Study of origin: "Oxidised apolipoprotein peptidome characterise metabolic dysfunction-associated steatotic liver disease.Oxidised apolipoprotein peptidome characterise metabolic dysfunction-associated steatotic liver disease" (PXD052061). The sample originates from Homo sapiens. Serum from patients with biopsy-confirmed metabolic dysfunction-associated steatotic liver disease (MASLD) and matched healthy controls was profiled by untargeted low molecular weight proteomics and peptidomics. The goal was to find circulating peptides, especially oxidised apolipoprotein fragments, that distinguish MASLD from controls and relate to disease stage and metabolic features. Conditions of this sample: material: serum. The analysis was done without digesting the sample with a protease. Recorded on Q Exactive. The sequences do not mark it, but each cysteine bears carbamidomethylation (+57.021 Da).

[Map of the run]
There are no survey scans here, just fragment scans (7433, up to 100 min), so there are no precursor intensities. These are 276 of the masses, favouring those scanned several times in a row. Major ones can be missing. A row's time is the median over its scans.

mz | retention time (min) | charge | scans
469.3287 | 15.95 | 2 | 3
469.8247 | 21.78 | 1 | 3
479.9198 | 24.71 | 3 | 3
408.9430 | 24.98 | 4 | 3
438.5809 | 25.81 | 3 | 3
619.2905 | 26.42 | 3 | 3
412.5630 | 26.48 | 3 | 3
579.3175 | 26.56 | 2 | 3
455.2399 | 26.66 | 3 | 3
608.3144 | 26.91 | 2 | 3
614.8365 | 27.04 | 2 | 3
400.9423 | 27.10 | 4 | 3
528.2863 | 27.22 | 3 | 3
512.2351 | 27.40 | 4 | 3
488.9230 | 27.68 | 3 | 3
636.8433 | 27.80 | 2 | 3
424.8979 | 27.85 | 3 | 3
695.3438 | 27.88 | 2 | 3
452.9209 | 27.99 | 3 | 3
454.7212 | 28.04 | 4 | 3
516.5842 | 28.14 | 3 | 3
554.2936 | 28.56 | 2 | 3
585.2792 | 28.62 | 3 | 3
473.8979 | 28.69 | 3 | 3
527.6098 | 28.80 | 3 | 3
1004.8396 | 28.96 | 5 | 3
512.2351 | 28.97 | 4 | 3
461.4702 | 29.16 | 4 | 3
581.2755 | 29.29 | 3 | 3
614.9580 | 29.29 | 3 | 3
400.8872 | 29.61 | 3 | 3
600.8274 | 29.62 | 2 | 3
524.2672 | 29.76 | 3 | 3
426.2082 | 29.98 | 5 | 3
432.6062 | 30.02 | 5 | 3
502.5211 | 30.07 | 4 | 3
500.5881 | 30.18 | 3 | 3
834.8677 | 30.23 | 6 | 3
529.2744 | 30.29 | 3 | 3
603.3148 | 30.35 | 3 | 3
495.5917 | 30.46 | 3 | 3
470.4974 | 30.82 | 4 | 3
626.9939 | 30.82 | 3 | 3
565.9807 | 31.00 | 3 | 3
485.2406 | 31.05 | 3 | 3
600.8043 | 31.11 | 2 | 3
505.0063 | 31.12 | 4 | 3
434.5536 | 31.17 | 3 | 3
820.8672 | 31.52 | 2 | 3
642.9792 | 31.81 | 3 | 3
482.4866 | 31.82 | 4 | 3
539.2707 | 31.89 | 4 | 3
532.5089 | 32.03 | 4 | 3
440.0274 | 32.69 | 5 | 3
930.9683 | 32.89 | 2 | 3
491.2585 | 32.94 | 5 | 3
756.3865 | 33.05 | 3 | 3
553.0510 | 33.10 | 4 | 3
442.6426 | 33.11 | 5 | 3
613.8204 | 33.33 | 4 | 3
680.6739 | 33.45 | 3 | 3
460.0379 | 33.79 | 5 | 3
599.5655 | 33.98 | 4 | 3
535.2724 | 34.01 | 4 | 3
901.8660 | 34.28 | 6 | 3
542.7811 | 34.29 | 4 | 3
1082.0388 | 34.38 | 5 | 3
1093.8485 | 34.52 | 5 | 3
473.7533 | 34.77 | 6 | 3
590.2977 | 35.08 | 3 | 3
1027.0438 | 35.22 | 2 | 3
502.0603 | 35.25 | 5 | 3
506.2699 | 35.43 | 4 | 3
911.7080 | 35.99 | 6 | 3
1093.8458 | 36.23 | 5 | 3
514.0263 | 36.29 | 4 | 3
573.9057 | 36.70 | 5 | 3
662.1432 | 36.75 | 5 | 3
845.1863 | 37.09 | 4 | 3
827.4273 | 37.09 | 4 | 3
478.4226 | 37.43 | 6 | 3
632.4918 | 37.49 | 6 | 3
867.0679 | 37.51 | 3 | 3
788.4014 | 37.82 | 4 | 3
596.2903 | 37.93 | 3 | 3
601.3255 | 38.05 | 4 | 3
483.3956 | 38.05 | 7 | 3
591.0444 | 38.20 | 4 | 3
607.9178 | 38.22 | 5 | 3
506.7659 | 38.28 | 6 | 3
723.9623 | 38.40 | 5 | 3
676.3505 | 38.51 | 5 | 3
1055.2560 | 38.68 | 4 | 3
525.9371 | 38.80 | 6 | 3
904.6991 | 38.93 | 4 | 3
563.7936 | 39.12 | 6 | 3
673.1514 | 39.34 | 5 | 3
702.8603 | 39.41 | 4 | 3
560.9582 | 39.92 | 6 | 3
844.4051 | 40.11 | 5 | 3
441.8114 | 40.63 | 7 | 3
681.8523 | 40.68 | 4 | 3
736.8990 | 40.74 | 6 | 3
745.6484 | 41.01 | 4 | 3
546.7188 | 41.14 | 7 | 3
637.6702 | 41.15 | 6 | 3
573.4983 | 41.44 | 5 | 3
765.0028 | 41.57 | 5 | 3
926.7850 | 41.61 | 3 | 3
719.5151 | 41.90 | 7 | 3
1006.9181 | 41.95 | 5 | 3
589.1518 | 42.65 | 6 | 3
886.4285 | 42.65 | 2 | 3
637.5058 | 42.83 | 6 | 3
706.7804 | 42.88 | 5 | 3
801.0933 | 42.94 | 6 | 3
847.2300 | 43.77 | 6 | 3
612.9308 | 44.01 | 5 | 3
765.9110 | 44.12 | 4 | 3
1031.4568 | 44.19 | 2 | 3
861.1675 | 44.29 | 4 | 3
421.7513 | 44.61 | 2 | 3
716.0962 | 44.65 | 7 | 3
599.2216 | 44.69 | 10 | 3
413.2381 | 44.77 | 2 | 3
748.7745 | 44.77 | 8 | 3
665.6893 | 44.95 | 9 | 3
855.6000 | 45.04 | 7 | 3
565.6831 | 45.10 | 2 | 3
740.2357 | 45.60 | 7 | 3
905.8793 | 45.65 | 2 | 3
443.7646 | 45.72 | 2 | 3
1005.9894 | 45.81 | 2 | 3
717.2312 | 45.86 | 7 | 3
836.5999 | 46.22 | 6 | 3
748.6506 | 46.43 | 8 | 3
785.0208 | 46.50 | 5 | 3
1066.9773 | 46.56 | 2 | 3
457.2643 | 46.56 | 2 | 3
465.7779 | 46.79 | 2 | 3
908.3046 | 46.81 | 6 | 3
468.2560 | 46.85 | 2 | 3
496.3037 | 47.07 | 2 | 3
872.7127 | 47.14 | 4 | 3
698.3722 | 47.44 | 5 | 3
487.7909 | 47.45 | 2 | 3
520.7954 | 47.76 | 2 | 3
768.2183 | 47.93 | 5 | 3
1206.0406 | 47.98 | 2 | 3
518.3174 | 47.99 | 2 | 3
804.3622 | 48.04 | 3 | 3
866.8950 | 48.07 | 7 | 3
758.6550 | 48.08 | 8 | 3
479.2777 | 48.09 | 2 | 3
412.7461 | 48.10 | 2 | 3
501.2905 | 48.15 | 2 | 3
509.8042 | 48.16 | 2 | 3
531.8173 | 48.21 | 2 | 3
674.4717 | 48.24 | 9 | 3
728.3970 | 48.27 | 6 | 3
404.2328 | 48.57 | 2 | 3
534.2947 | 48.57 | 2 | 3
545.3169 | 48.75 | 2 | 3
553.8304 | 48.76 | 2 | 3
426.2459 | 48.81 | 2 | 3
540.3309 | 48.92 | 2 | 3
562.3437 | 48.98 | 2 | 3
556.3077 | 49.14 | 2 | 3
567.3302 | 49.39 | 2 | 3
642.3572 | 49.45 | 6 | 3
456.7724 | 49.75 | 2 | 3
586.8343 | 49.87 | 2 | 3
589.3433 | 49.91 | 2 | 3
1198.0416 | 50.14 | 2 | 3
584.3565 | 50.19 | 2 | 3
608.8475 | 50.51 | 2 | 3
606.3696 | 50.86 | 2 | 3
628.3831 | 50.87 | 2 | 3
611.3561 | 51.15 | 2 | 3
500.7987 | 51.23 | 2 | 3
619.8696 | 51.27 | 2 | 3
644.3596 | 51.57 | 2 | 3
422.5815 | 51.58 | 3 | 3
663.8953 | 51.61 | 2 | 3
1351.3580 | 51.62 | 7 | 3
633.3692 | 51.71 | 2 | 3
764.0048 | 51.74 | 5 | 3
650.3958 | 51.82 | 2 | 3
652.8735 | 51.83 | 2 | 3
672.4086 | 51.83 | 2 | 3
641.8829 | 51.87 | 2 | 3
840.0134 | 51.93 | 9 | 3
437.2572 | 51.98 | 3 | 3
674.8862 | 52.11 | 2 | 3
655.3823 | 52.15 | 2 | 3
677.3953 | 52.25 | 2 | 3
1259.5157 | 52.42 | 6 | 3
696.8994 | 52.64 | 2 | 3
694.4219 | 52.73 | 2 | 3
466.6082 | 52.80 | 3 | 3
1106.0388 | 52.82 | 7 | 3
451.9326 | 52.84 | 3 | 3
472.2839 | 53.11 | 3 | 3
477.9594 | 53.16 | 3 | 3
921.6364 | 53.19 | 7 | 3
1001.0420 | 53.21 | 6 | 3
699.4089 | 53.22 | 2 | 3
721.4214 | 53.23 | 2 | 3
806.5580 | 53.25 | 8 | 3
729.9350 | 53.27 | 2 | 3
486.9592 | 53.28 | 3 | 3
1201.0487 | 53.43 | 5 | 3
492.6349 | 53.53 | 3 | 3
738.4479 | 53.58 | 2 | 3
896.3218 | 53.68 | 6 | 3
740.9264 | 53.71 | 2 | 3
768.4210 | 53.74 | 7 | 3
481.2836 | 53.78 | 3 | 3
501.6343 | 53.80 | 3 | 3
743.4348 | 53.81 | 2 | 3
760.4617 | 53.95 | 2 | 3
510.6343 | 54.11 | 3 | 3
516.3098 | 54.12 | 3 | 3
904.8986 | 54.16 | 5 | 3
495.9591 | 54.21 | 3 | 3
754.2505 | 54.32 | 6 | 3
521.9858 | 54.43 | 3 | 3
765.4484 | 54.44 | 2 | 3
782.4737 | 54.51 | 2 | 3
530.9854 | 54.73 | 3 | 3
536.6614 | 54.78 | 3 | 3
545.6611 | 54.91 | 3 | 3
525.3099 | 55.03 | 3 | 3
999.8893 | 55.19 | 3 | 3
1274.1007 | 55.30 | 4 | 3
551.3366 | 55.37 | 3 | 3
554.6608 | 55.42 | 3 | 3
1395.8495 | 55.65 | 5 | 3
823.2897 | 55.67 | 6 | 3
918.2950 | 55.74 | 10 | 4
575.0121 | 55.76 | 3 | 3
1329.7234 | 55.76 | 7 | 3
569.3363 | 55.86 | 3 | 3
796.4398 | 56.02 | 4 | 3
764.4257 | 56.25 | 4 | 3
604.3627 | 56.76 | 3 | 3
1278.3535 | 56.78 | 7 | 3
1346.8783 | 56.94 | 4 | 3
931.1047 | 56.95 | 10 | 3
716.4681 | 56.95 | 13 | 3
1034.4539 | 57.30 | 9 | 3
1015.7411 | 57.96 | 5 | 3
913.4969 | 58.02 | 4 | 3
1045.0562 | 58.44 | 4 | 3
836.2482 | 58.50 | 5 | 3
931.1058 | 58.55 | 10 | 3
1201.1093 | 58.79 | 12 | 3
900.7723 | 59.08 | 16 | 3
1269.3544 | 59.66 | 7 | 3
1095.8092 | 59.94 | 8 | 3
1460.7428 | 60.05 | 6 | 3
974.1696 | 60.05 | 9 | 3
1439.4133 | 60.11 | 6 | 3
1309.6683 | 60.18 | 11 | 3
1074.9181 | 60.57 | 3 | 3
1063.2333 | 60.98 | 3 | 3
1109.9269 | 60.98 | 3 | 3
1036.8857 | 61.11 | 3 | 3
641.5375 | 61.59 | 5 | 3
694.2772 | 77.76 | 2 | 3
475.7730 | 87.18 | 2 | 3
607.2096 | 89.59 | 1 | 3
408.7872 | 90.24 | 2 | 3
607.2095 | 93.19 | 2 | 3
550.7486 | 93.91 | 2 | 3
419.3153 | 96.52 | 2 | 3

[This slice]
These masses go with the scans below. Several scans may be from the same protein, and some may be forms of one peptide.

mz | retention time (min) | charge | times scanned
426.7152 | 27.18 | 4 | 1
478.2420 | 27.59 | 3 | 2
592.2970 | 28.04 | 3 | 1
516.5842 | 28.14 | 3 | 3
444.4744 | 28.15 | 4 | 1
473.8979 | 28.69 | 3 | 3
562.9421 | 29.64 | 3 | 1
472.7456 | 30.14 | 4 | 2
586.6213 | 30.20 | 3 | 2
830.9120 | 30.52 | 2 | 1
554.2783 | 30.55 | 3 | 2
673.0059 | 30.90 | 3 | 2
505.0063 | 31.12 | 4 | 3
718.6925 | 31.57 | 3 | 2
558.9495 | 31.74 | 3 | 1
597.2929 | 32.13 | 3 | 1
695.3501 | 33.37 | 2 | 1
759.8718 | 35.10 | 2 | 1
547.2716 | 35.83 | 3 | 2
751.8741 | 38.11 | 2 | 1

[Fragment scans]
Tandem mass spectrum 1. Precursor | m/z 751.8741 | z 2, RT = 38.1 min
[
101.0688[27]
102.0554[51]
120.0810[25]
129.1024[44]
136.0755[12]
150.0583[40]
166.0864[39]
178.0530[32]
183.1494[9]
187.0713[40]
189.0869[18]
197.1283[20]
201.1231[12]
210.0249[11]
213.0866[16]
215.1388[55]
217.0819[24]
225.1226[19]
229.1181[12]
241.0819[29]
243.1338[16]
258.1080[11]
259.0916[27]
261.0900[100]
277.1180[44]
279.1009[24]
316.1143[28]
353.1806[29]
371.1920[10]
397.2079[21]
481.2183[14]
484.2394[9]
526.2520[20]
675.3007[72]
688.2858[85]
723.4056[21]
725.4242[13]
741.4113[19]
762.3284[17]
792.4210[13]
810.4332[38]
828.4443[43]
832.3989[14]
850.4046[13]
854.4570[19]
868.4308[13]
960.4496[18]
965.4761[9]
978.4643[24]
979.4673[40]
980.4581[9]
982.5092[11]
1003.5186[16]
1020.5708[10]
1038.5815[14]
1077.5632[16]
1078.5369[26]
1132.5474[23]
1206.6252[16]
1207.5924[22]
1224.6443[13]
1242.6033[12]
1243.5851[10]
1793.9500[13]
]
Proposed peptide: ELQEKLSPLGEEM [confident, 99%]
Explained peaks: 261.0900 is y2-H2O; 675.3007 is y6; 215.1388 is a2; 102.0554 is a1; 828.4443 is b7; 150.0583 is y1; 187.0713 is internal GE; 810.4332 is b7-H2O; 241.0819 is internal EE-H2O; 353.1806 is b3-H2O; 316.1143 is internal GEE; 259.0916 is internal EE; 279.1009 is y2; 1132.5474 is y10; 397.2079 is internal PLGE; 723.4056 is b6-H2O; 526.2520 is internal PLGEE; 225.1226 is b2-H2O; 741.4113 is b6; 762.3284 is y7; 1003.5186 is y9; 243.1338 is b2; 1206.6252 is b11-H2O; 1038.5815 is b9; 1224.6443 is b11; 1242.6033 is y11-H2O; 201.1231 is internal LS; 258.1080 is internal QE; 1020.5708 is b9-H2O; 1243.5851 is y11-NH3; 371.1920 is b3

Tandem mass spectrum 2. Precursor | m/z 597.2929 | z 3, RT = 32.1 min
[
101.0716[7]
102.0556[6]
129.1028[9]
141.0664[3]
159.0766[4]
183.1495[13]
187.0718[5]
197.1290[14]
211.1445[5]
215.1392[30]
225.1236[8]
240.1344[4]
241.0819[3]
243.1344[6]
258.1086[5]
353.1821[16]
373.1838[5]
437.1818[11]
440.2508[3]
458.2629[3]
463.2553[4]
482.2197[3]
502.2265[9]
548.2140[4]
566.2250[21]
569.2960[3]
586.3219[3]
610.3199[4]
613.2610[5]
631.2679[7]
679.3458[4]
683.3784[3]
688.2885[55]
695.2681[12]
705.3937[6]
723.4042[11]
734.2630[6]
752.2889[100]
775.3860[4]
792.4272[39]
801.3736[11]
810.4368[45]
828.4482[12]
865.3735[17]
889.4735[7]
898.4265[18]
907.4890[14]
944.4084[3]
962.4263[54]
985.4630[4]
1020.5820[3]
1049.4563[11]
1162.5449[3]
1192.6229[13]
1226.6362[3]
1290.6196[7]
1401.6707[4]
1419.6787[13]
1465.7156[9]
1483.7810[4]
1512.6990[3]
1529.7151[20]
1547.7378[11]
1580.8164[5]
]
Relative to scan 1, this peptide measures about 287.12 Da heavier. Shared peaks include scan 1's b2 and b7. Shifted by that mass: that scan's y1 to 437.1818 (y3 here), y2 to 566.2250 (y4 here), y6 to 962.4263 (y8 here), y7 to 1049.4563 (y9 here), y10 to 1419.6787 (y12 here).
Proposed peptide: ELQEKLSPLGEEM(ox)RD [confident, 99%]
Explained peaks: 752.2889 is y6; 688.2885 is y6-CH4SO; 962.4263 is y8; 810.4368 is b7-H2O; 215.1392 is a2; 566.2250 is y4; 898.4265 is y8-CH4SO; 865.3735 is y7; 353.1821 is b3-H2O; 907.4890 is b8-H2O; 183.1495 is internal PL-CO; 1419.6787 is y12; 695.2681 is y5; 828.4482 is b7; 723.4042 is b6-H2O; 1049.4563 is y9; 1547.7378 is y13; 437.1818 is y3; 801.3736 is y7-CH4SO; 502.2265 is y4-CH4SO; 225.1236 is b2-H2O; 101.0716 is imm. Q; 631.2679 is y5-CH4SO; 243.1344 is b2; 102.0556 is a1; 258.1086 is internal QE; 187.0718 is internal GE; 373.1838 is y3-CH4SO; 211.1445 is internal PL; 548.2140 is y4-H2O; 159.0766 is internal GE-CO; 463.2553 is b8^2; 1401.6707 is y12-H2O; 610.3199 is b5-H2O; 985.4630 is y9-CH4SO; 1162.5449 is y10; 458.2629 is internal EKLS; 944.4084 is y8-H2O; 1020.5820 is b9-H2O; 1226.6362 is y11-CH4SO

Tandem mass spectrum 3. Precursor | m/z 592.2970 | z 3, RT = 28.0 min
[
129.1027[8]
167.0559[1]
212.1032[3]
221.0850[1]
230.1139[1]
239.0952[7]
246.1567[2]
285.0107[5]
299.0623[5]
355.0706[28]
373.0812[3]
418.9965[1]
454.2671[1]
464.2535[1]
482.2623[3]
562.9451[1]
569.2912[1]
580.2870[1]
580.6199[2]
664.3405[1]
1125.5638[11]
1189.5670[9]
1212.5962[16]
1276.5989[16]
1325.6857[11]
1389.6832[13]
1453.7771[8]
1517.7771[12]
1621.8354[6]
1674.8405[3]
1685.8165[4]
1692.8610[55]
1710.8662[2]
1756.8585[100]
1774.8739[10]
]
Proposed peptide: QEKLSPLGEEM(ox)RDRA [probable, 90%]
Explained peaks: 1212.5962 is y11-CH4SO; 1276.5989 is y11; 1389.6832 is y12; 1517.7771 is y13; 1125.5638 is y10-CH4SO; 1325.6857 is y12-CH4SO; 1774.8739 is parent; 1189.5670 is y10; 1453.7771 is y13-CH4SO; 1621.8354 is b14-CH4SO; 482.2623 is b4-NH3; 246.1567 is y2; 569.2912 is b5-NH3; 230.1139 is a2

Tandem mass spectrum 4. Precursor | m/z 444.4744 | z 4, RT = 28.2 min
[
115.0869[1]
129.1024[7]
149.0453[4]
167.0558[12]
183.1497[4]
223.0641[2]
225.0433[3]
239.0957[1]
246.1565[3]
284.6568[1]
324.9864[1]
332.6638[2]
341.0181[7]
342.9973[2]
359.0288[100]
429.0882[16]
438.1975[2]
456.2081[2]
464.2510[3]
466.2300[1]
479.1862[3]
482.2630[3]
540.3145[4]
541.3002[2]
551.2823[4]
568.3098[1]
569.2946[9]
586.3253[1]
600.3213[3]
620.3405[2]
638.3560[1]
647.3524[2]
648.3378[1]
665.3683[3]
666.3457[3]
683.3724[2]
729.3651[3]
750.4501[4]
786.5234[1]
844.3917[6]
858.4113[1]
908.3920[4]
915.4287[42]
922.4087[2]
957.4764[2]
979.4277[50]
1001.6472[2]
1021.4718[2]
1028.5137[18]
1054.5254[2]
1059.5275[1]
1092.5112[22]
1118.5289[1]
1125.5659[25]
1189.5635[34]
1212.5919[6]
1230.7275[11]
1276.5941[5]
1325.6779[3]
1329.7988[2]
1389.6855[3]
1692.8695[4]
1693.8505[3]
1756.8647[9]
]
The same neutral mass as scan 3, at another charge and at about the same time. Shared peaks include scan 3's y2, y10, y11 and y12.
Proposed peptide: QEKLSPLGEEM(ox)RDRA [confident, 99%]
Explained peaks: 979.4277 is y8; 915.4287 is y8-CH4SO; 1189.5635 is y10; 1125.5659 is y10-CH4SO; 1092.5112 is y9; 1028.5137 is y9-CH4SO; 569.2946 is b5-NH3; 1212.5919 is y11-CH4SO; 1276.5941 is y11; 246.1565 is y2; 482.2630 is b4-NH3; 600.3213 is y5-CH4SO; 666.3457 is b6-NH3; 729.3651 is y6-CH4SO; 1325.6779 is y12-CH4SO; 665.3683 is b6-H2O; 1389.6855 is y12; 332.6638 is y5^2; 683.3724 is b6; 922.4087 is y7; 586.3253 is b5; 858.4113 is y7-CH4SO; 568.3098 is b5-H2O; 284.6568 is b5-H2O^2

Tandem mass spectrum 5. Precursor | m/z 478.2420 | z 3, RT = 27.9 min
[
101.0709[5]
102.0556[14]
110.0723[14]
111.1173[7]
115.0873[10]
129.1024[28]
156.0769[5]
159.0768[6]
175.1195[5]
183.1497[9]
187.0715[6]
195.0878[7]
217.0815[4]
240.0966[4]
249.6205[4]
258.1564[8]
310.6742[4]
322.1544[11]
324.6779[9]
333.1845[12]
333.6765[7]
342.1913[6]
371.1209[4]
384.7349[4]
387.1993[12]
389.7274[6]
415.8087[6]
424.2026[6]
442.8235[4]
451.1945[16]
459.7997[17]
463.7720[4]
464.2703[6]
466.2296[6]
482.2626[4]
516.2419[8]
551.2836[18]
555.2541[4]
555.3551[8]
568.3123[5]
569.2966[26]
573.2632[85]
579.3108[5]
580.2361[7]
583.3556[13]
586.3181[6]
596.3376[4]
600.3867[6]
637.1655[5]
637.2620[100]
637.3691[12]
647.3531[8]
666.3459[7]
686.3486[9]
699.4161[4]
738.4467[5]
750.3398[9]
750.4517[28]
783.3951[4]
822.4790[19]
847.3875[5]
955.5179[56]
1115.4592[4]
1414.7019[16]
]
Compared with scan 4, this peptide measures about 342.16 Da lighter. Shared peaks include that scan's b5. Moved by the same mass: scan 4's y7 to 580.2361 (y4 here), y8 to 637.2620 (y5 here), y9 to 750.3398 (y6 here), y10 to 847.3875 (y7 here).
Proposed peptide: QEKLSPLGEEM(ox)R [confident, 99%]
Explained peaks: 637.2620 is y5; 573.2632 is y5-CH4SO; 569.2966 is b5-NH3; 451.1945 is y3; 102.0556 is imm. E; 387.1993 is y3-CH4SO; 333.1845 is b6-H2O^2; 322.1544 is y2; 750.3398 is y6; 686.3486 is y6-CH4SO; 516.2419 is y4-CH4SO; 258.1564 is y2-CH4SO; 580.2361 is y4; 333.6765 is b6-NH3^2; 666.3459 is b6-NH3; 342.1913 is b6^2; 424.2026 is y7^2; 586.3181 is b5; 389.7274 is b7-H2O^2; 568.3123 is b5-H2O; 579.3108 is y10-H2O^2; 101.0709 is a1; 175.1195 is y1; 847.3875 is y7; 240.0966 is b2-H2O; 783.3951 is y7-CH4SO; 482.2626 is b4-NH3

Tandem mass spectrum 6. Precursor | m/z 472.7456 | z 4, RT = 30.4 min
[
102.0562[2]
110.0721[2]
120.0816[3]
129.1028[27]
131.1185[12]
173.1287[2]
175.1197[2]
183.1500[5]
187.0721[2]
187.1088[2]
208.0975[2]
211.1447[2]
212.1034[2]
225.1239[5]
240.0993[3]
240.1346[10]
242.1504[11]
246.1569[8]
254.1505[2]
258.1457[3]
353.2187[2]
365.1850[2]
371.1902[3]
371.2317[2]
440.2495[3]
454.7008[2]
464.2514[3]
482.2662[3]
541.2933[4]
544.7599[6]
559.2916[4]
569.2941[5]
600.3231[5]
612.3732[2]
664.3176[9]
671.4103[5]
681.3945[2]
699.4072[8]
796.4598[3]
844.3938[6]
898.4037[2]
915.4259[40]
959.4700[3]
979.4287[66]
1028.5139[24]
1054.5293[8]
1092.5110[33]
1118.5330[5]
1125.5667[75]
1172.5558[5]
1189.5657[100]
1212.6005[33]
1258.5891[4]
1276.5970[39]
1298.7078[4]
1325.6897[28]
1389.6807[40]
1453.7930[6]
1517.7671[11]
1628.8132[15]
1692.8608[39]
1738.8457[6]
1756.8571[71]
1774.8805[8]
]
Compared with scan 3, this peptide measures about 113.08 Da heavier. Shared peaks include that scan's y2, y10, y11, y12 and y13.
Proposed peptide: LQEKLSPLGEEM(ox)RDRA [confident, 99%]
Explained peaks: 1189.5657 is y10; 1125.5667 is y10-CH4SO; 1756.8571 is y15-H2O; 979.4287 is y8; 1389.6807 is y12; 915.4259 is y8-CH4SO; 1276.5970 is y11; 1092.5110 is y9; 1212.6005 is y11-CH4SO; 1325.6897 is y12-CH4SO; 1028.5139 is y9-CH4SO; 1628.8132 is y14-H2O; 242.1504 is b2; 1517.7671 is y13; 240.1346 is internal EK-H2O; 664.3176 is y5; 246.1569 is y2; 699.4072 is b6; 1774.8805 is y15; 671.4103 is a6; 183.1500 is internal PL-CO; 600.3231 is y5-CH4SO; 225.1239 is b2-NH3; 1258.5891 is y11-H2O; 482.2662 is b4-NH3; 258.1457 is internal EK; 371.1902 is b3; 796.4598 is b7; 612.3732 is b5; 353.2187 is internal EKL-H2O; 371.2317 is internal EKL; 102.0562 is imm. E; 187.0721 is internal GE; 211.1447 is internal PL; 681.3945 is b6-H2O

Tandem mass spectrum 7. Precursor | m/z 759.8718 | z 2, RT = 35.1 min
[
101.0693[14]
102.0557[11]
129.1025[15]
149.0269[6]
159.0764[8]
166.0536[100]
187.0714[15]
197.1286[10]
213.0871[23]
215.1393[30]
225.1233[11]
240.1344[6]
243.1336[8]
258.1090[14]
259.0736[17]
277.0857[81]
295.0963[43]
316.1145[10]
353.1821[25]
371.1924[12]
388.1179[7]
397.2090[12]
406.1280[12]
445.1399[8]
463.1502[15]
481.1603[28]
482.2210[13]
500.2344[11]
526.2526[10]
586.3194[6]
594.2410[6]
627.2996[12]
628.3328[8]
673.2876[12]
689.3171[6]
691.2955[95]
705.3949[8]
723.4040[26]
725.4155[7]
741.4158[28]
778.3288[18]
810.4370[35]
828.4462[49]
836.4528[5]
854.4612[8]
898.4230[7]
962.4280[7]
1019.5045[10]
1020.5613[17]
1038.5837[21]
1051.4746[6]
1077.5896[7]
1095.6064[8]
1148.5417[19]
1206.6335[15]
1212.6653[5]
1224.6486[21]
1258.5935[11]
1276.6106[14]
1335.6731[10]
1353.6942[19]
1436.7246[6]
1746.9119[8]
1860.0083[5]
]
Against scan 1, this peptide measures about 16.00 Da heavier. The peaks in common include scan 1's b2, b3, b6, b7, b9 and b11. Moved by the same mass: that scan's y1 to 166.0536, y2 to 295.0963, y6 to 691.2955, y7 to 778.3288, y9 to 1019.5045.
Proposed peptide: ELQEKLSPLGEEM(ox) [confident, 99%]
Explained peaks: 166.0536 is y1; 691.2955 is y6; 277.0857 is y2-H2O; 828.4462 is b7; 295.0963 is y2; 810.4370 is b7-H2O; 215.1393 is a2; 481.1603 is y4; 741.4158 is b6; 723.4040 is b6-H2O; 353.1821 is b3-H2O; 1224.6486 is b11; 1038.5837 is b9; 1353.6942 is b12; 1148.5417 is y10; 778.3288 is y7; 187.0714 is internal GE; 463.1502 is y4-H2O; 1206.6335 is b11-H2O; 1276.6106 is y11; 258.1090 is internal QE; 482.2210 is b4-H2O; 371.1924 is b3; 397.2090 is internal PLGE; 406.1280 is y3-H2O; 627.2996 is y6-CH4SO; 673.2876 is y6-H2O; 1258.5935 is y11-H2O; 102.0557 is a1; 500.2344 is b4; 225.1233 is b2-H2O; 526.2526 is internal PLGEE; 316.1145 is internal GEE; 1335.6731 is b12-H2O; 1019.5045 is y9; 159.0764 is internal GE-CO; 628.3328 is b5; 1095.6064 is b10; 243.1336 is b2; 1077.5896 is b10-H2O; 594.2410 is y5

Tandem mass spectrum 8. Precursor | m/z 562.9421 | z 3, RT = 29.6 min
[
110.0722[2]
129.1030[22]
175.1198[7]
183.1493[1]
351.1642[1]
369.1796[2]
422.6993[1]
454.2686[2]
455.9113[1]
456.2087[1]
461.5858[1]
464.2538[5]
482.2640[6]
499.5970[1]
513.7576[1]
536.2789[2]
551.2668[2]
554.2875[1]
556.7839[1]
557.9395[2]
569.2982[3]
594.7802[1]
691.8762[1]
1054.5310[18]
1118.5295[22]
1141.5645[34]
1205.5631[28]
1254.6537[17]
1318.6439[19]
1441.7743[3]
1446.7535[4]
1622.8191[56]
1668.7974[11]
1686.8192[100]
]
Proposed peptide: (pyro)-QEKLSPLGEEM(ox)RDR [probable, 90%]
Explained peaks: 1686.8192 is parent; 1141.5645 is y10-CH4SO; 1205.5631 is y10; 1118.5295 is y9; 1318.6439 is y11; 1054.5310 is y9-CH4SO; 1254.6537 is y11-CH4SO; 175.1198 is y1; 482.2640 is b4; 464.2538 is b4-H2O; 1446.7535 is y12; 569.2982 is b5; 454.2686 is a4; 369.1796 is b3; 594.7802 is y10-NH3^2; 351.1642 is b3-H2O

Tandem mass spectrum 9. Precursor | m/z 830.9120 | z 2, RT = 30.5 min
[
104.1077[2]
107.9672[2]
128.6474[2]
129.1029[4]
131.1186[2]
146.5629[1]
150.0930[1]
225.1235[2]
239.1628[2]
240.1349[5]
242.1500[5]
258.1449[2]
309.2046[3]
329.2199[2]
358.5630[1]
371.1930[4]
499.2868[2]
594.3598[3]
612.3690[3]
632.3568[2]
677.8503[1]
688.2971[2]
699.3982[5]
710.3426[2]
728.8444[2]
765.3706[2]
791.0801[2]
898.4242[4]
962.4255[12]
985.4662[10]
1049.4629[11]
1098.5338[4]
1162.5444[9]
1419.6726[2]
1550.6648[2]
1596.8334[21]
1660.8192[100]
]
Compared with scan 2, this peptide measures about 129.05 Da lighter. Recurring here: that scan's y8, y9, y10 and y12. Moved by the same mass: scan 2's b7 to 699.3982 (b6 here).
Proposed peptide: LQEKLSPLGEEM(ox)RD [probable, 90%]
Explained peaks: 1660.8192 is parent; 962.4255 is y8; 1049.4629 is y9; 1162.5444 is y10; 699.3982 is b6; 242.1500 is b2; 898.4242 is y8-CH4SO; 371.1930 is b3; 612.3690 is b5; 594.3598 is b5-H2O; 329.2199 is internal KLS; 765.3706 is y13-H2O^2; 1419.6726 is y12; 710.3426 is y12^2; 225.1235 is b2-NH3; 499.2868 is b4

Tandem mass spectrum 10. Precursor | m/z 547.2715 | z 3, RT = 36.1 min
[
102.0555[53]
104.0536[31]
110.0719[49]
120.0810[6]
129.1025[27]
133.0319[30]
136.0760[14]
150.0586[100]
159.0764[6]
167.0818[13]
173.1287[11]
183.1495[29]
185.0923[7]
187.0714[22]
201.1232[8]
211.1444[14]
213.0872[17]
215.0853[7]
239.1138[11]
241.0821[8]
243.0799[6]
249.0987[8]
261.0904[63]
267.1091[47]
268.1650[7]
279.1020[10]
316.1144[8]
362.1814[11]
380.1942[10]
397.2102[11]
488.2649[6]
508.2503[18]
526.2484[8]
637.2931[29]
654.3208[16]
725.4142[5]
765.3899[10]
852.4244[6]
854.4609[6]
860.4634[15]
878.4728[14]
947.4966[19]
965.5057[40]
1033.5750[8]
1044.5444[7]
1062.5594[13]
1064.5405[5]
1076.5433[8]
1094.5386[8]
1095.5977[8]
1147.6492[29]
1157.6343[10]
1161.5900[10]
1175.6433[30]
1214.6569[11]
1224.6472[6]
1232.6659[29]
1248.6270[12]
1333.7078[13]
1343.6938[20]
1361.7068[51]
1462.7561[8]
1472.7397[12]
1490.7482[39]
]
Against scan 1, the neutral mass is about 137.06 Da heavier. The peaks in common include scan 1's y1 and y2. Shifted by that mass: scan 1's b2 to 380.1942 (b3 here), b3 to 508.2503 (b4 here), b6 to 878.4728 (b7 here), b7 to 965.5057 (b8 here), b9 to 1175.6433 (b10 here).
Proposed peptide: HELQEKLSPLGEEM [confident, 99%]
Explained peaks: 150.0586 is y1; 261.0904 is y2-H2O; 102.0555 is imm. E; 1361.7068 is b12; 110.0719 is imm. H; 267.1091 is b2; 965.5057 is b8; 1490.7482 is b13; 104.0536 is imm. M; 1175.6433 is b10; 1147.6492 is a10; 1232.6659 is b11; 183.1495 is internal PL-CO; 637.2931 is b5; 187.0714 is internal GE; 1343.6938 is b12-H2O; 947.4966 is b8-H2O; 508.2503 is b4; 860.4634 is b7-H2O; 211.1444 is internal PL; 878.4728 is b7; 1333.7078 is a12; 167.0818 is internal SP-H2O; 1062.5594 is b9; 1472.7397 is b13-H2O; 1214.6569 is b11-H2O; 173.1287 is internal LS-CO; 239.1138 is a2; 397.2102 is internal PLGE; 362.1814 is b3-H2O; 380.1942 is b3; 1157.6343 is b10-H2O; 765.3899 is b6; 279.1020 is y2; 201.1232 is internal LS; 1462.7561 is a13; 316.1144 is internal GEE; 249.0987 is b2-H2O; 526.2484 is internal PLGEE; 268.1650 is internal PLG; 185.0923 is internal SP; 1044.5444 is b9-H2O; 159.0764 is internal GE-CO

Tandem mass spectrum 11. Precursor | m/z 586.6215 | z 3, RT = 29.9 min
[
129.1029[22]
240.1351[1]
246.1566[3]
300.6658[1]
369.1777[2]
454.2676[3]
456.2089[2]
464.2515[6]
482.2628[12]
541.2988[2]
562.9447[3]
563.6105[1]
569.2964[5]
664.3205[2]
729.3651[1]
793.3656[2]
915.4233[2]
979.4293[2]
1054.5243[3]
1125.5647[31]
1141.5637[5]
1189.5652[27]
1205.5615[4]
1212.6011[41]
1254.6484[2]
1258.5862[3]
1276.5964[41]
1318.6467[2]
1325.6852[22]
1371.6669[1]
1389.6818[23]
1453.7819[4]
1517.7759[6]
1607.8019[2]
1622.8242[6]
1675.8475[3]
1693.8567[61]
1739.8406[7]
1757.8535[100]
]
Against scan 4, this peptide measures about 17.03 Da lighter. Recurring here: scan 4's y2, y8, y10, y11 and y12. Shifted by that mass: that scan's b5 to 569.2964.
Proposed peptide: (pyro)-QEKLSPLGEEM(ox)RDRA [confident, 99%]
Explained peaks: 1757.8535 is parent; 1212.6011 is y11-CH4SO; 1276.5964 is y11; 1125.5647 is y10-CH4SO; 1189.5652 is y10; 1389.6818 is y12; 1325.6852 is y12-CH4SO; 482.2628 is b4; 464.2515 is b4-H2O; 1517.7759 is y13; 569.2964 is b5; 1453.7819 is y13-CH4SO; 454.2676 is a4; 246.1566 is y2; 1258.5862 is y11-H2O; 664.3205 is y5; 369.1777 is b3; 979.4293 is y8; 793.3656 is y6; 541.2988 is a5; 729.3651 is y6-CH4SO; 1371.6669 is y12-H2O

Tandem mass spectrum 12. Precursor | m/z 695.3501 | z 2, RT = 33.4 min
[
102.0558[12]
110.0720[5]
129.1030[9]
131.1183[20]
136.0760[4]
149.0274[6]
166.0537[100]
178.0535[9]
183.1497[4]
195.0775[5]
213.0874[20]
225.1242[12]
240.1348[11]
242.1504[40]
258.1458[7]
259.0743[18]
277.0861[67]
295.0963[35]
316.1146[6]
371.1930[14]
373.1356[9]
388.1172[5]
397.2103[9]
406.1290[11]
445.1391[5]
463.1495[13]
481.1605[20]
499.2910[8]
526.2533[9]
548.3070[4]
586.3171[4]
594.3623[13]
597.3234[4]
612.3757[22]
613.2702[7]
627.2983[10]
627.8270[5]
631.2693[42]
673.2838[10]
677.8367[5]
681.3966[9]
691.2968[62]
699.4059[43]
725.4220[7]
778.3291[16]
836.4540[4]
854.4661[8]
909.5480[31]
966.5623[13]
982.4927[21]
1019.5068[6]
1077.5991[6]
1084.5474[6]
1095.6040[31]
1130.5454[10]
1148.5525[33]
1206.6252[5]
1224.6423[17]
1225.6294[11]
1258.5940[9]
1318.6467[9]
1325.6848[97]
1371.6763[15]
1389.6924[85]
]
Relative to scan 7, this peptide measures about 129.04 Da lighter. Shared peaks include that scan's y1, y2, y4, y6, y7, y9 and y10. Shifted by that mass: that scan's b3 to 242.1504 (b2 here), b4 to 371.1930 (b3 here), b5 to 499.2910 (b4 here), b6 to 612.3757 (b5 here), b7 to 699.4059 (b6 here).
Proposed peptide: LQEKLSPLGEEM(ox) [confident, 99%]
Explained peaks: 166.0537 is y1; 1389.6924 is parent; 277.0861 is y2-H2O; 691.2968 is y6; 699.4059 is b6; 242.1504 is b2; 295.0963 is y2; 1148.5525 is y10; 909.5480 is b8; 1095.6040 is b10; 612.3757 is b5; 481.1605 is y4; 1224.6423 is b11; 778.3291 is y7; 371.1930 is b3; 594.3623 is b5-H2O; 463.1495 is y4-H2O; 966.5623 is b9; 102.0558 is imm. E; 225.1242 is b2-NH3; 406.1290 is y3-H2O; 240.1348 is internal EK-H2O; 1130.5454 is y10-H2O; 627.2983 is y6-CH4SO; 673.2838 is y6-H2O; 681.3966 is b6-H2O; 526.2533 is internal PLGEE; 397.2103 is internal PLGE; 1258.5940 is y11-H2O; 499.2910 is b4; 258.1458 is internal EK; 1019.5068 is y9; 1077.5991 is b10-H2O; 316.1146 is internal GEE; 1084.5474 is y10-CH4SO; 548.3070 is b10^2

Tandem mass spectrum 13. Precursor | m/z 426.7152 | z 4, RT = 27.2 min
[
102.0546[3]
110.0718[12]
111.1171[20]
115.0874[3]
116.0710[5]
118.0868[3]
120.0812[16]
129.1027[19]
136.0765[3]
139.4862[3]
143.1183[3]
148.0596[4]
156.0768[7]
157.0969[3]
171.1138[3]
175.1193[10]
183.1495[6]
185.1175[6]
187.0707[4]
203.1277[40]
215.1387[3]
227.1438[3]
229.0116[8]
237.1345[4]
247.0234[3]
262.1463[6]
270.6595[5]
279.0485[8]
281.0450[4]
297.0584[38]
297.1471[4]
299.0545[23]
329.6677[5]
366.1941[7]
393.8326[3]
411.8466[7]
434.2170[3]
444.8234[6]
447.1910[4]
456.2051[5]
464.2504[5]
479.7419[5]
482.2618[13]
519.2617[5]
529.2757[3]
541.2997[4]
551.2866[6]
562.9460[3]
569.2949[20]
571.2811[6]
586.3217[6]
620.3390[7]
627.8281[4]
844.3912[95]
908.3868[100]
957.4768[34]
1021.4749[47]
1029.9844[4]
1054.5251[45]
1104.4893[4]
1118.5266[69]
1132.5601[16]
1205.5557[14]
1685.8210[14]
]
Compared with scan 8, the neutral mass is about 17.03 Da heavier. Recurring here: scan 8's y1, y9 and y10. Moved by the same mass: scan 8's b5 to 586.3217.
Proposed peptide: QEKLSPLGEEM(ox)RDR [probable, 90%]
Explained peaks: 908.3868 is y7; 844.3912 is y7-CH4SO; 1118.5266 is y9; 1021.4749 is y8; 1054.5251 is y9-CH4SO; 957.4768 is y8-CH4SO; 569.2949 is b5-NH3; 1205.5557 is y10; 482.2618 is b4-NH3; 175.1193 is y1; 586.3217 is b5; 297.1471 is y4^2; 102.0546 is imm. E

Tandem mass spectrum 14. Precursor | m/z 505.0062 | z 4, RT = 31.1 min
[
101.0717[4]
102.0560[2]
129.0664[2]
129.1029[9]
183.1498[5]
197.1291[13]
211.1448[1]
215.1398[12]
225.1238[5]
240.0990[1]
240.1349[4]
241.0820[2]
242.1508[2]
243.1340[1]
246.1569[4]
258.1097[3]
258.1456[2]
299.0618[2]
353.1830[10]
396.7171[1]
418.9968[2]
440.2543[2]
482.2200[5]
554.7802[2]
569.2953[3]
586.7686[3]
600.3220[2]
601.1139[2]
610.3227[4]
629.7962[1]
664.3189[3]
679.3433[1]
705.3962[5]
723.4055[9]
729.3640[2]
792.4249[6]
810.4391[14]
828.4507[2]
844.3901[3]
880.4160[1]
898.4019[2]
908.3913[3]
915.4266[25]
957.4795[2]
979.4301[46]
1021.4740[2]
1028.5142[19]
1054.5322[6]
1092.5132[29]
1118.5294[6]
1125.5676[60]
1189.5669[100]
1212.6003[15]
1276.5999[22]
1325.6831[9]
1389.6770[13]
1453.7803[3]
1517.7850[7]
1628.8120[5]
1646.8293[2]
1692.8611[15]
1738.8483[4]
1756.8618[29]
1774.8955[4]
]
Compared with scan 6, this peptide measures about 129.04 Da heavier. The peaks in common include that scan's y5, y8, y9, y10, y11, y12, y13 and y15. Moved by the same mass: that scan's b6 to 828.4507 (b7 here).
Proposed peptide: ELQEKLSPLGEEM(ox)RDRA [confident, 99%]
Explained peaks: 1189.5669 is y10; 1125.5676 is y10-CH4SO; 979.4301 is y8; 1092.5132 is y9; 1756.8618 is y15-H2O; 915.4266 is y8-CH4SO; 1276.5999 is y11; 1028.5142 is y9-CH4SO; 1212.6003 is y11-CH4SO; 810.4391 is b7-H2O; 1389.6770 is y12; 215.1398 is a2; 353.1830 is b3-H2O; 1325.6831 is y12-CH4SO; 723.4055 is b6-H2O; 1517.7850 is y13; 1628.8120 is y14-H2O; 482.2200 is b4-H2O; 183.1498 is internal PL-CO; 225.1238 is b2-H2O; 610.3227 is b5-H2O; 240.1349 is internal EK-H2O; 1774.8955 is y15; 246.1569 is y2; 101.0717 is imm. Q; 664.3189 is y5; 258.1097 is internal QE; 1453.7803 is y13-CH4SO; 586.7686 is y10-NH3^2; 102.0560 is a1; 729.3640 is y6-CH4SO; 600.3220 is y5-CH4SO; 1646.8293 is y14; 258.1456 is internal EK; 242.1508 is internal LQ; 828.4507 is b7; 629.7962 is y11-H2O^2; 240.0990 is internal QE-H2O; 211.1448 is internal PL; 243.1340 is b2

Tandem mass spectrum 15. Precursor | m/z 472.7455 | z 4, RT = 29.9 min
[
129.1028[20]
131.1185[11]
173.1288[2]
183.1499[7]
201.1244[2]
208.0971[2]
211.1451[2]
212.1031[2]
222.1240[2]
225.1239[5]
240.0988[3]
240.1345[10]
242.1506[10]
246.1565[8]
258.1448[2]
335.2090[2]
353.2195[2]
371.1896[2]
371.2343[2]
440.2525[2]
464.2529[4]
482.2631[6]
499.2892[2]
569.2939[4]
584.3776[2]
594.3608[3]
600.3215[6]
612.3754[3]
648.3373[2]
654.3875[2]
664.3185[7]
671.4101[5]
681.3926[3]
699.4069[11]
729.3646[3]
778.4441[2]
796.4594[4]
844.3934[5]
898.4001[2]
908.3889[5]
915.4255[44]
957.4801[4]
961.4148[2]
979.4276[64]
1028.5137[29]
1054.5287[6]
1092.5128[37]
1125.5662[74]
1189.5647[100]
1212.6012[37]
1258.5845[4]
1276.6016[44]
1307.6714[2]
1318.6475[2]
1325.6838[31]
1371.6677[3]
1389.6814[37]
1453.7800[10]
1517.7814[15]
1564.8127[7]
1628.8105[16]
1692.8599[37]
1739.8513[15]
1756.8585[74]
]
The same precursor as scan 6. Recurring here: that scan's y2, y5, y8, y9, y10, y11, y12 and y13.
Proposed peptide: LQEKLSPLGEEM(ox)RDRA [confident, 99%]
Explained peaks: 1189.5647 is y10; 1756.8585 is y15-H2O; 1125.5662 is y10-CH4SO; 979.4276 is y8; 915.4255 is y8-CH4SO; 1276.6016 is y11; 1212.6012 is y11-CH4SO; 1389.6814 is y12; 1092.5128 is y9; 1325.6838 is y12-CH4SO; 1028.5137 is y9-CH4SO; 1628.8105 is y14-H2O; 1517.7814 is y13; 699.4069 is b6; 1453.7800 is y13-CH4SO; 242.1506 is b2; 240.1345 is internal EK-H2O; 246.1565 is y2; 664.3185 is y5; 183.1499 is internal PL-CO; 600.3215 is y5-CH4SO; 482.2631 is b4-NH3; 225.1239 is b2-NH3; 671.4101 is a6; 1258.5845 is y11-H2O; 796.4594 is b7; 729.3646 is y6-CH4SO; 612.3754 is b5; 594.3608 is b5-H2O; 681.3926 is b6-H2O; 961.4148 is y8-H2O; 584.3776 is a5; 258.1448 is internal EK; 173.1288 is internal LS-CO; 371.1896 is b3; 778.4441 is b7-H2O; 201.1244 is internal LS; 211.1451 is internal PL; 499.2892 is b4

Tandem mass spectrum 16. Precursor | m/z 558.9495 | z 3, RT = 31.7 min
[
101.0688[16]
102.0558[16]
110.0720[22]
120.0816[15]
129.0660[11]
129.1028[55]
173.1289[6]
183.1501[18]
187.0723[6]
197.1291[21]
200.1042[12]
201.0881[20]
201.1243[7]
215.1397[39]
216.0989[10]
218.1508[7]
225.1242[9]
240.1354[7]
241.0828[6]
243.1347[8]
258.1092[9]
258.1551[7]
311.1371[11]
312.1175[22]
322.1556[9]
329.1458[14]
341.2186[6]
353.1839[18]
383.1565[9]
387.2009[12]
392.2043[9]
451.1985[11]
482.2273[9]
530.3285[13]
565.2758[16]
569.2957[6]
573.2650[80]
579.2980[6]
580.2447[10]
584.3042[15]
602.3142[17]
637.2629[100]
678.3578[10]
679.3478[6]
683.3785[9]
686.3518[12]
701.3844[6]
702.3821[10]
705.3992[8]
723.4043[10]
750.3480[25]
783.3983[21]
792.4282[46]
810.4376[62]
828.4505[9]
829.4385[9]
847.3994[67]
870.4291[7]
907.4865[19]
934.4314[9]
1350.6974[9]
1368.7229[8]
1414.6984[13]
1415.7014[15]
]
Compared with scan 2, this peptide measures about 115.03 Da lighter. Recurring here: that scan's b2 and b7. Moved by the same mass: that scan's y3 to 322.1556 (y2 here), y4 to 451.1985 (y3 here), y5 to 580.2447 (y4 here), y6 to 637.2629 (y5 here), y7 to 750.3480 (y6 here).
Proposed peptide: ELQEKLSPLGEEM(ox)R [confident, 99%]
Explained peaks: 637.2629 is y5; 573.2650 is y5-CH4SO; 847.3994 is y7; 810.4376 is b7-H2O; 215.1397 is a2; 750.3480 is y6; 783.3983 is y7-CH4SO; 907.4865 is b8-H2O; 353.1839 is b3-H2O; 102.0558 is a1; 1415.7014 is y12-H2O isotope; 1414.6984 is y12-H2O; 686.3518 is y6-CH4SO; 387.2009 is y3-CH4SO; 451.1985 is y3; 580.2447 is y4; 723.4043 is b6-H2O; 258.1092 is internal QE; 225.1242 is b2-H2O; 934.4314 is y8; 482.2273 is b4-H2O; 322.1556 is y2; 828.4505 is b7; 1368.7229 is y12-CH4SO; 243.1347 is b2; 258.1551 is y2-CH4SO; 201.1243 is internal LS; 870.4291 is y8-CH4SO; 173.1289 is internal LS-CO; 187.0723 is internal GE

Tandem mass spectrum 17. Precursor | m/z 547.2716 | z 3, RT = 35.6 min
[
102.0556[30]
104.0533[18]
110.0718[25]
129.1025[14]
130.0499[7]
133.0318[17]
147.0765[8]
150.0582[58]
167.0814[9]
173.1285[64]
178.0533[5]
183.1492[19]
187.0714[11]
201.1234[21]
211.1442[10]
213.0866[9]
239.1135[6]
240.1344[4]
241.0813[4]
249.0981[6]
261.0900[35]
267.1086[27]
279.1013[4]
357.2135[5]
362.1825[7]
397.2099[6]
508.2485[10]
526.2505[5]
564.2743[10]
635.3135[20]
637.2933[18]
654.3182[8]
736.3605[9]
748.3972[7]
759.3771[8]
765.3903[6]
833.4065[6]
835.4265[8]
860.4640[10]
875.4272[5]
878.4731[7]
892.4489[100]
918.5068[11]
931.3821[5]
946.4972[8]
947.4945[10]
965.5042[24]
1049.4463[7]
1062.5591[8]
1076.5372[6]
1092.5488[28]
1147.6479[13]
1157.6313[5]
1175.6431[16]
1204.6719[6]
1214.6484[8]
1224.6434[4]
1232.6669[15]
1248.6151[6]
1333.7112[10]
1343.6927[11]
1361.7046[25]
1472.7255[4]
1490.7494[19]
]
The same precursor as scan 10. The peaks in common include scan 10's b8, b9, b10, b11, b12, b13, y1 and y2.
Proposed peptide: HELQEKLSPLGEEM [confident, 99%]
Explained peaks: 173.1285 is internal LS-CO; 150.0582 is y1; 261.0900 is y2-H2O; 102.0556 is imm. E; 267.1086 is b2; 110.0718 is imm. H; 1361.7046 is b12; 965.5042 is b8; 201.1234 is internal LS; 1490.7494 is b13; 183.1492 is internal PL-CO; 104.0533 is imm. M; 637.2933 is b5; 1175.6431 is b10; 1232.6669 is b11; 1147.6479 is a10; 187.0714 is internal GE; 1343.6927 is b12-H2O; 947.4945 is b8-H2O; 211.1442 is internal PL; 508.2485 is b4; 860.4640 is b7-H2O; 1333.7112 is a12; 1062.5591 is b9; 1214.6484 is b11-H2O; 878.4731 is b7; 362.1825 is b3-H2O; 765.3903 is b6; 397.2099 is internal PLGE; 239.1135 is a2; 249.0981 is b2-H2O; 1204.6719 is a11; 526.2505 is internal PLGEE; 1157.6313 is b10-H2O; 279.1013 is y2; 1472.7255 is b13-H2O

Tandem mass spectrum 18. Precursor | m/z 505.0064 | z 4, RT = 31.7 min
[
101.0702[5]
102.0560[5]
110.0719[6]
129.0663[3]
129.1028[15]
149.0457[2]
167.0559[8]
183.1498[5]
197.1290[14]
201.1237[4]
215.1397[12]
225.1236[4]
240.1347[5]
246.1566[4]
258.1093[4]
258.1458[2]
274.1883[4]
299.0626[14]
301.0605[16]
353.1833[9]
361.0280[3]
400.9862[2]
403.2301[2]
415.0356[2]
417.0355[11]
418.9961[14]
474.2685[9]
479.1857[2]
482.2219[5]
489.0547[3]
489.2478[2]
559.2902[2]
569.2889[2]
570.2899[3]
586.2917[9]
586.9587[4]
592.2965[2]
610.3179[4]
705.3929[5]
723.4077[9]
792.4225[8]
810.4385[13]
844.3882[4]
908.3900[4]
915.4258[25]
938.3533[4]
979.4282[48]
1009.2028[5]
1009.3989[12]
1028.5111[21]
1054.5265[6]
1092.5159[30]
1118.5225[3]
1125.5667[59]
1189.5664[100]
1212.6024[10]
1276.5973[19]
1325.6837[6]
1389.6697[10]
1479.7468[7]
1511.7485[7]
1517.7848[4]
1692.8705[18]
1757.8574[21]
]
The same precursor as scan 14. The peaks in common include that scan's y2, y8, y9, y10, y11, y12 and y13.
Proposed peptide: ELQEKLSPLGEEM(ox)RDRA [confident, 99%]
Explained peaks: 1189.5664 is y10; 1125.5667 is y10-CH4SO; 979.4282 is y8; 1092.5159 is y9; 915.4258 is y8-CH4SO; 1028.5111 is y9-CH4SO; 1757.8574 is y15-NH3; 1276.5973 is y11; 810.4385 is b7-H2O; 215.1397 is a2; 1212.6024 is y11-CH4SO; 1389.6697 is y12; 723.4077 is b6-H2O; 353.1833 is b3-H2O; 1325.6837 is y12-CH4SO; 102.0560 is a1; 240.1347 is internal EK-H2O; 482.2219 is b4-H2O; 101.0702 is imm. Q; 225.1236 is b2-H2O; 246.1566 is y2; 610.3179 is b5-H2O; 258.1093 is internal QE; 1517.7848 is y13; 201.1237 is internal LS; 258.1458 is internal EK; 592.2965 is y15^3

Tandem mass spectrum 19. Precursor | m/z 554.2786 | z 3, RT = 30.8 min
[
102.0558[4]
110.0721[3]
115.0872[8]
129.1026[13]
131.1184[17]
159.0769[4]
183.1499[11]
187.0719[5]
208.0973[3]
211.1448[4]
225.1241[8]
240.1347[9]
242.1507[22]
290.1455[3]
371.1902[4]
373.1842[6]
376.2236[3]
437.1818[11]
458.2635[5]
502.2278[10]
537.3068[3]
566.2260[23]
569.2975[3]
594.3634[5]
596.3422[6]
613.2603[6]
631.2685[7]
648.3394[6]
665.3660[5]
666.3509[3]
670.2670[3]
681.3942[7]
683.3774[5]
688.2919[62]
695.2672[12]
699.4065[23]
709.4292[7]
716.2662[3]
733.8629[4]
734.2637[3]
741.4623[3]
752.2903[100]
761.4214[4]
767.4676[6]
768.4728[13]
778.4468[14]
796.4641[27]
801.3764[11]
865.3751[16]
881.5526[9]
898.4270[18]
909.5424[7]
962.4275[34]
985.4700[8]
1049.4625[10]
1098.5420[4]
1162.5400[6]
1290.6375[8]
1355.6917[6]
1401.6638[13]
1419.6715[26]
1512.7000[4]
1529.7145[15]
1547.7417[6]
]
The same neutral mass as scan 9, in a different charge state and at about the same time. Recurring here: that scan's b2, b3, b6, y8, y9, y10 and y12.
Proposed peptide: LQEKLSPLGEEM(ox)RD [confident, 99%]
Explained peaks: 752.2903 is y6; 688.2919 is y6-CH4SO; 962.4275 is y8; 796.4641 is b7; 1419.6715 is y12; 566.2260 is y4; 699.4065 is b6; 242.1507 is b2; 898.4270 is y8-CH4SO; 865.3751 is y7; 778.4468 is b7-H2O; 1401.6638 is y12-H2O; 695.2672 is y5; 437.1818 is y3; 801.3764 is y7-CH4SO; 183.1499 is internal PL-CO; 502.2278 is y4-CH4SO; 1049.4625 is y9; 881.5526 is a8; 1290.6375 is y11; 225.1241 is b2-NH3; 909.5424 is b8; 631.2685 is y5-CH4SO; 681.3942 is b6-H2O; 1547.7417 is y13; 373.1842 is y3-CH4SO; 1355.6917 is y12-CH4SO; 1162.5400 is y10; 187.0719 is internal GE; 594.3634 is b5-H2O; 458.2635 is internal EKLS; 102.0558 is imm. E; 1098.5420 is y10-CH4SO; 371.1902 is b3; 211.1448 is internal PL; 159.0769 is internal GE-CO; 290.1455 is y2

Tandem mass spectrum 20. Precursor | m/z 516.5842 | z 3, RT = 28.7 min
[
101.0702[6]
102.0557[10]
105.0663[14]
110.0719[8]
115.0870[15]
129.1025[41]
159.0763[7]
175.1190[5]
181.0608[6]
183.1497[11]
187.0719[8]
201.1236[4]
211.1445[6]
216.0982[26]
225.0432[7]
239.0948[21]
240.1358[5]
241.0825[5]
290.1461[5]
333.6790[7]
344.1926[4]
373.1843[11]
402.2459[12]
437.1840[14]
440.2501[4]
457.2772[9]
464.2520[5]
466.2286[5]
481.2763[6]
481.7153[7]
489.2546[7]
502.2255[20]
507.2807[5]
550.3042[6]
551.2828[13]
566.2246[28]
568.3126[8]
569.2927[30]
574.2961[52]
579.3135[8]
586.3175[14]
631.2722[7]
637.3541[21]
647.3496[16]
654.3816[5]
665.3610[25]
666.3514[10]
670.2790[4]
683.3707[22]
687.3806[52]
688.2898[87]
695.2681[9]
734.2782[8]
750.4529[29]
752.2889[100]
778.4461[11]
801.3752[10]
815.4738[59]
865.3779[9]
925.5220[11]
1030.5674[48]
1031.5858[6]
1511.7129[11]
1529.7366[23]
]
Compared with scan 19, this peptide measures about 113.08 Da lighter. The peaks in common include that scan's y2, y3, y4, y5, y6 and y7. Moved by the same mass: scan 19's b6 to 586.3175 (b5 here), b7 to 683.3707 (b6 here).
Proposed peptide: QEKLSPLGEEM(ox)RD [confident, 99%]
Explained peaks: 752.2889 is y6; 688.2898 is y6-CH4SO; 569.2927 is b5-NH3; 566.2246 is y4; 665.3610 is b6-H2O; 683.3707 is b6; 502.2255 is y4-CH4SO; 586.3175 is b5; 437.1840 is y3; 778.4461 is b7-H2O; 373.1843 is y3-CH4SO; 666.3514 is b6-NH3; 801.3752 is y7-CH4SO; 102.0557 is imm. E; 865.3779 is y7; 695.2681 is y5; 568.3126 is b5-H2O; 734.2782 is y6-H2O; 481.7153 is y8^2; 631.2722 is y5-CH4SO; 333.6790 is b6-NH3^2; 481.2763 is b4-H2O; 101.0702 is a1; 241.0825 is b2-NH3; 290.1461 is y2

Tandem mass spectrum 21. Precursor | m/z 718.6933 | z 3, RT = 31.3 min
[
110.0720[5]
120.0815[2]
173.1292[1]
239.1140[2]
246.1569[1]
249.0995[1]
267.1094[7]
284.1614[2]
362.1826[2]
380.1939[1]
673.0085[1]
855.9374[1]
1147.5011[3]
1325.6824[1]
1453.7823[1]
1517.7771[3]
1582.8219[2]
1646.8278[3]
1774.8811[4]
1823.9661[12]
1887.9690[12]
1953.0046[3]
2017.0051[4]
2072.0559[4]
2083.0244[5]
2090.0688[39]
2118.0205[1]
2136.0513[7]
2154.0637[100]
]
Compared with scan 14, this peptide measures about 137.06 Da heavier. The peaks in common include that scan's y2, y13, y14 and y15. Shifted by that mass: scan 14's b2 to 380.1939 (b3 here).
Proposed peptide: HELQEKLSPLGEEM(ox)RDRA [probable, 90%]
Explained peaks: 2154.0637 is parent; 1823.9661 is y16-CH4SO; 1887.9690 is y16; 267.1094 is b2; 110.0720 is imm. H; 1774.8811 is y15; 2017.0051 is y17; 1953.0046 is y17-CH4SO; 1646.8278 is y14; 1517.7771 is y13; 1582.8219 is y14-CH4SO; 239.1140 is a2; 362.1826 is b3-H2O; 1453.7823 is y13-CH4SO; 246.1569 is y2; 673.0085 is y17^3; 249.0995 is b2-H2O; 380.1939 is b3; 1325.6824 is y12-CH4SO

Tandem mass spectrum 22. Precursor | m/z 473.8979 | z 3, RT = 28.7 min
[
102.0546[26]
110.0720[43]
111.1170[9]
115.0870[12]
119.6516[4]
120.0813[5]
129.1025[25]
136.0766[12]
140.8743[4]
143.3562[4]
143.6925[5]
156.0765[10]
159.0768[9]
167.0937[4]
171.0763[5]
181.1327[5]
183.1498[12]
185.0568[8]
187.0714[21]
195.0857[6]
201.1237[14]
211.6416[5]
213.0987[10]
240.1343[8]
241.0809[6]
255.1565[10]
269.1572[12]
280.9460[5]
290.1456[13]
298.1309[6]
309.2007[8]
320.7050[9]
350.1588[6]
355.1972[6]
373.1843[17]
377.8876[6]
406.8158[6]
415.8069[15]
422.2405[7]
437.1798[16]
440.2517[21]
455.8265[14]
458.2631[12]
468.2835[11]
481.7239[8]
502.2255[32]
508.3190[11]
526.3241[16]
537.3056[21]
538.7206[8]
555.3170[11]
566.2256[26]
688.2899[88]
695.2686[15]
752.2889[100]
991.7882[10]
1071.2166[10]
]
Relative to scan 20, the neutral mass is about 128.06 Da lighter. Shared peaks include that scan's y2, y3, y4, y5, y6 and y8^2. Shifted by that mass: that scan's b5 to 458.2631 (b4 here), b6 to 555.3170 (b5 here).
Proposed peptide: EKLSPLGEEM(ox)RD [confident, 99%]
Explained peaks: 752.2889 is y6; 688.2899 is y6-CH4SO; 502.2255 is y4-CH4SO; 566.2256 is y4; 102.0546 is a1; 537.3056 is b5-H2O; 440.2517 is b4-H2O; 373.1843 is y3-CH4SO; 437.1798 is y3; 695.2686 is y5; 290.1456 is y2; 269.1572 is b5-H2O^2; 458.2631 is b4; 555.3170 is b5; 240.1343 is b2-H2O; 481.7239 is y8^2; 355.1972 is internal SPLG

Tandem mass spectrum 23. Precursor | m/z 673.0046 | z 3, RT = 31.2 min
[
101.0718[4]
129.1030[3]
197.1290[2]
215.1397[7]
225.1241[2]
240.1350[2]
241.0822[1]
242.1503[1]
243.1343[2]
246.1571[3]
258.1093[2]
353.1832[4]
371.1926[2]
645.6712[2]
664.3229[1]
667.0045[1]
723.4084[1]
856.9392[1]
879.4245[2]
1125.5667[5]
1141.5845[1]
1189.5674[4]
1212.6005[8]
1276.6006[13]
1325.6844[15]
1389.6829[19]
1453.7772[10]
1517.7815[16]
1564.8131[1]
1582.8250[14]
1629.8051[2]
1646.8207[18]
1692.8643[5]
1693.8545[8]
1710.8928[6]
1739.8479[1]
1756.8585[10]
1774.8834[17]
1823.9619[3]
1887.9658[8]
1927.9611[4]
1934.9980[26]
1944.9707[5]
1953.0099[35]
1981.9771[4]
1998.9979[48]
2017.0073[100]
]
The same neutral mass as scan 14, at another charge and at about the same time. The peaks in common include scan 14's y2, y5, y10, y11, y12, y13, y14 and y15.
Proposed peptide: ELQEKLSPLGEEM(ox)RDRA [confident, 99%]
Explained peaks: 2017.0073 is parent; 1389.6829 is y12; 1646.8207 is y14; 1774.8834 is y15; 1517.7815 is y13; 1325.6844 is y12-CH4SO; 1582.8250 is y14-CH4SO; 1276.6006 is y11; 1756.8585 is y15-H2O; 1453.7772 is y13-CH4SO; 1212.6005 is y11-CH4SO; 1887.9658 is y16; 215.1397 is a2; 1710.8928 is y15-CH4SO; 1125.5667 is y10-CH4SO; 1189.5674 is y10; 353.1832 is b3-H2O; 101.0718 is imm. Q; 1927.9611 is b16; 246.1571 is y2; 1823.9619 is y16-CH4SO; 225.1241 is b2-H2O; 879.4245 is y15-NH3^2; 371.1926 is b3; 1629.8051 is y14-NH3; 243.1343 is b2; 667.0045 is parent-H2O^3; 664.3229 is y5; 723.4084 is b6-H2O

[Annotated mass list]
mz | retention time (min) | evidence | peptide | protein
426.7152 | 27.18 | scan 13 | QEKLSPLGEEM(ox)RDR | APOA1
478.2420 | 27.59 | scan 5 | QEKLSPLGEEM(ox)R | APOA1
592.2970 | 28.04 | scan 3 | QEKLSPLGEEM(ox)RDRA | APOA1
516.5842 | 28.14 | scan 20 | QEKLSPLGEEM(ox)RD | APOA1
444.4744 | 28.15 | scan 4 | QEKLSPLGEEM(ox)RDRA | APOA1
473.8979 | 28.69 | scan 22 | EKLSPLGEEM(ox)RD | APOA1
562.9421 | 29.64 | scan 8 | (pyro)-QEKLSPLGEEM(ox)RDR | APOA1
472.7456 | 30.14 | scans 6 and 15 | LQEKLSPLGEEM(ox)RDRA | APOA1
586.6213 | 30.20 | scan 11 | (pyro)-QEKLSPLGEEM(ox)RDRA | APOA1
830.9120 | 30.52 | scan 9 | LQEKLSPLGEEM(ox)RD | APOA1
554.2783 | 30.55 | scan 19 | LQEKLSPLGEEM(ox)RD | APOA1
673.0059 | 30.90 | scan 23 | ELQEKLSPLGEEM(ox)RDRA | APOA1
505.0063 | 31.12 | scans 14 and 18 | ELQEKLSPLGEEM(ox)RDRA | APOA1
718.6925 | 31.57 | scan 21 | HELQEKLSPLGEEM(ox)RDRA | APOA1
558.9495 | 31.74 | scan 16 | ELQEKLSPLGEEM(ox)R | APOA1
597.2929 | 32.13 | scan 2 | ELQEKLSPLGEEM(ox)RD | APOA1
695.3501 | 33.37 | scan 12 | LQEKLSPLGEEM(ox) | APOA1
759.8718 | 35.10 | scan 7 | ELQEKLSPLGEEM(ox) | APOA1
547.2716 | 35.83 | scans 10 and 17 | HELQEKLSPLGEEM | APOA1
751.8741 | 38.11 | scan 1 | ELQEKLSPLGEEM | APOA1

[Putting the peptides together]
- Scans 1, 2, 3, 4, 5, 6, 7, 8, 9, 10, 11, 12, 13, 14, 15, 16, 17, 18, 19, 20, 21, 22 and 23: 14 peptides of Apolipoprotein A-I (APOA1, P02647). These scans cover residues 159-176 of its 267 residues.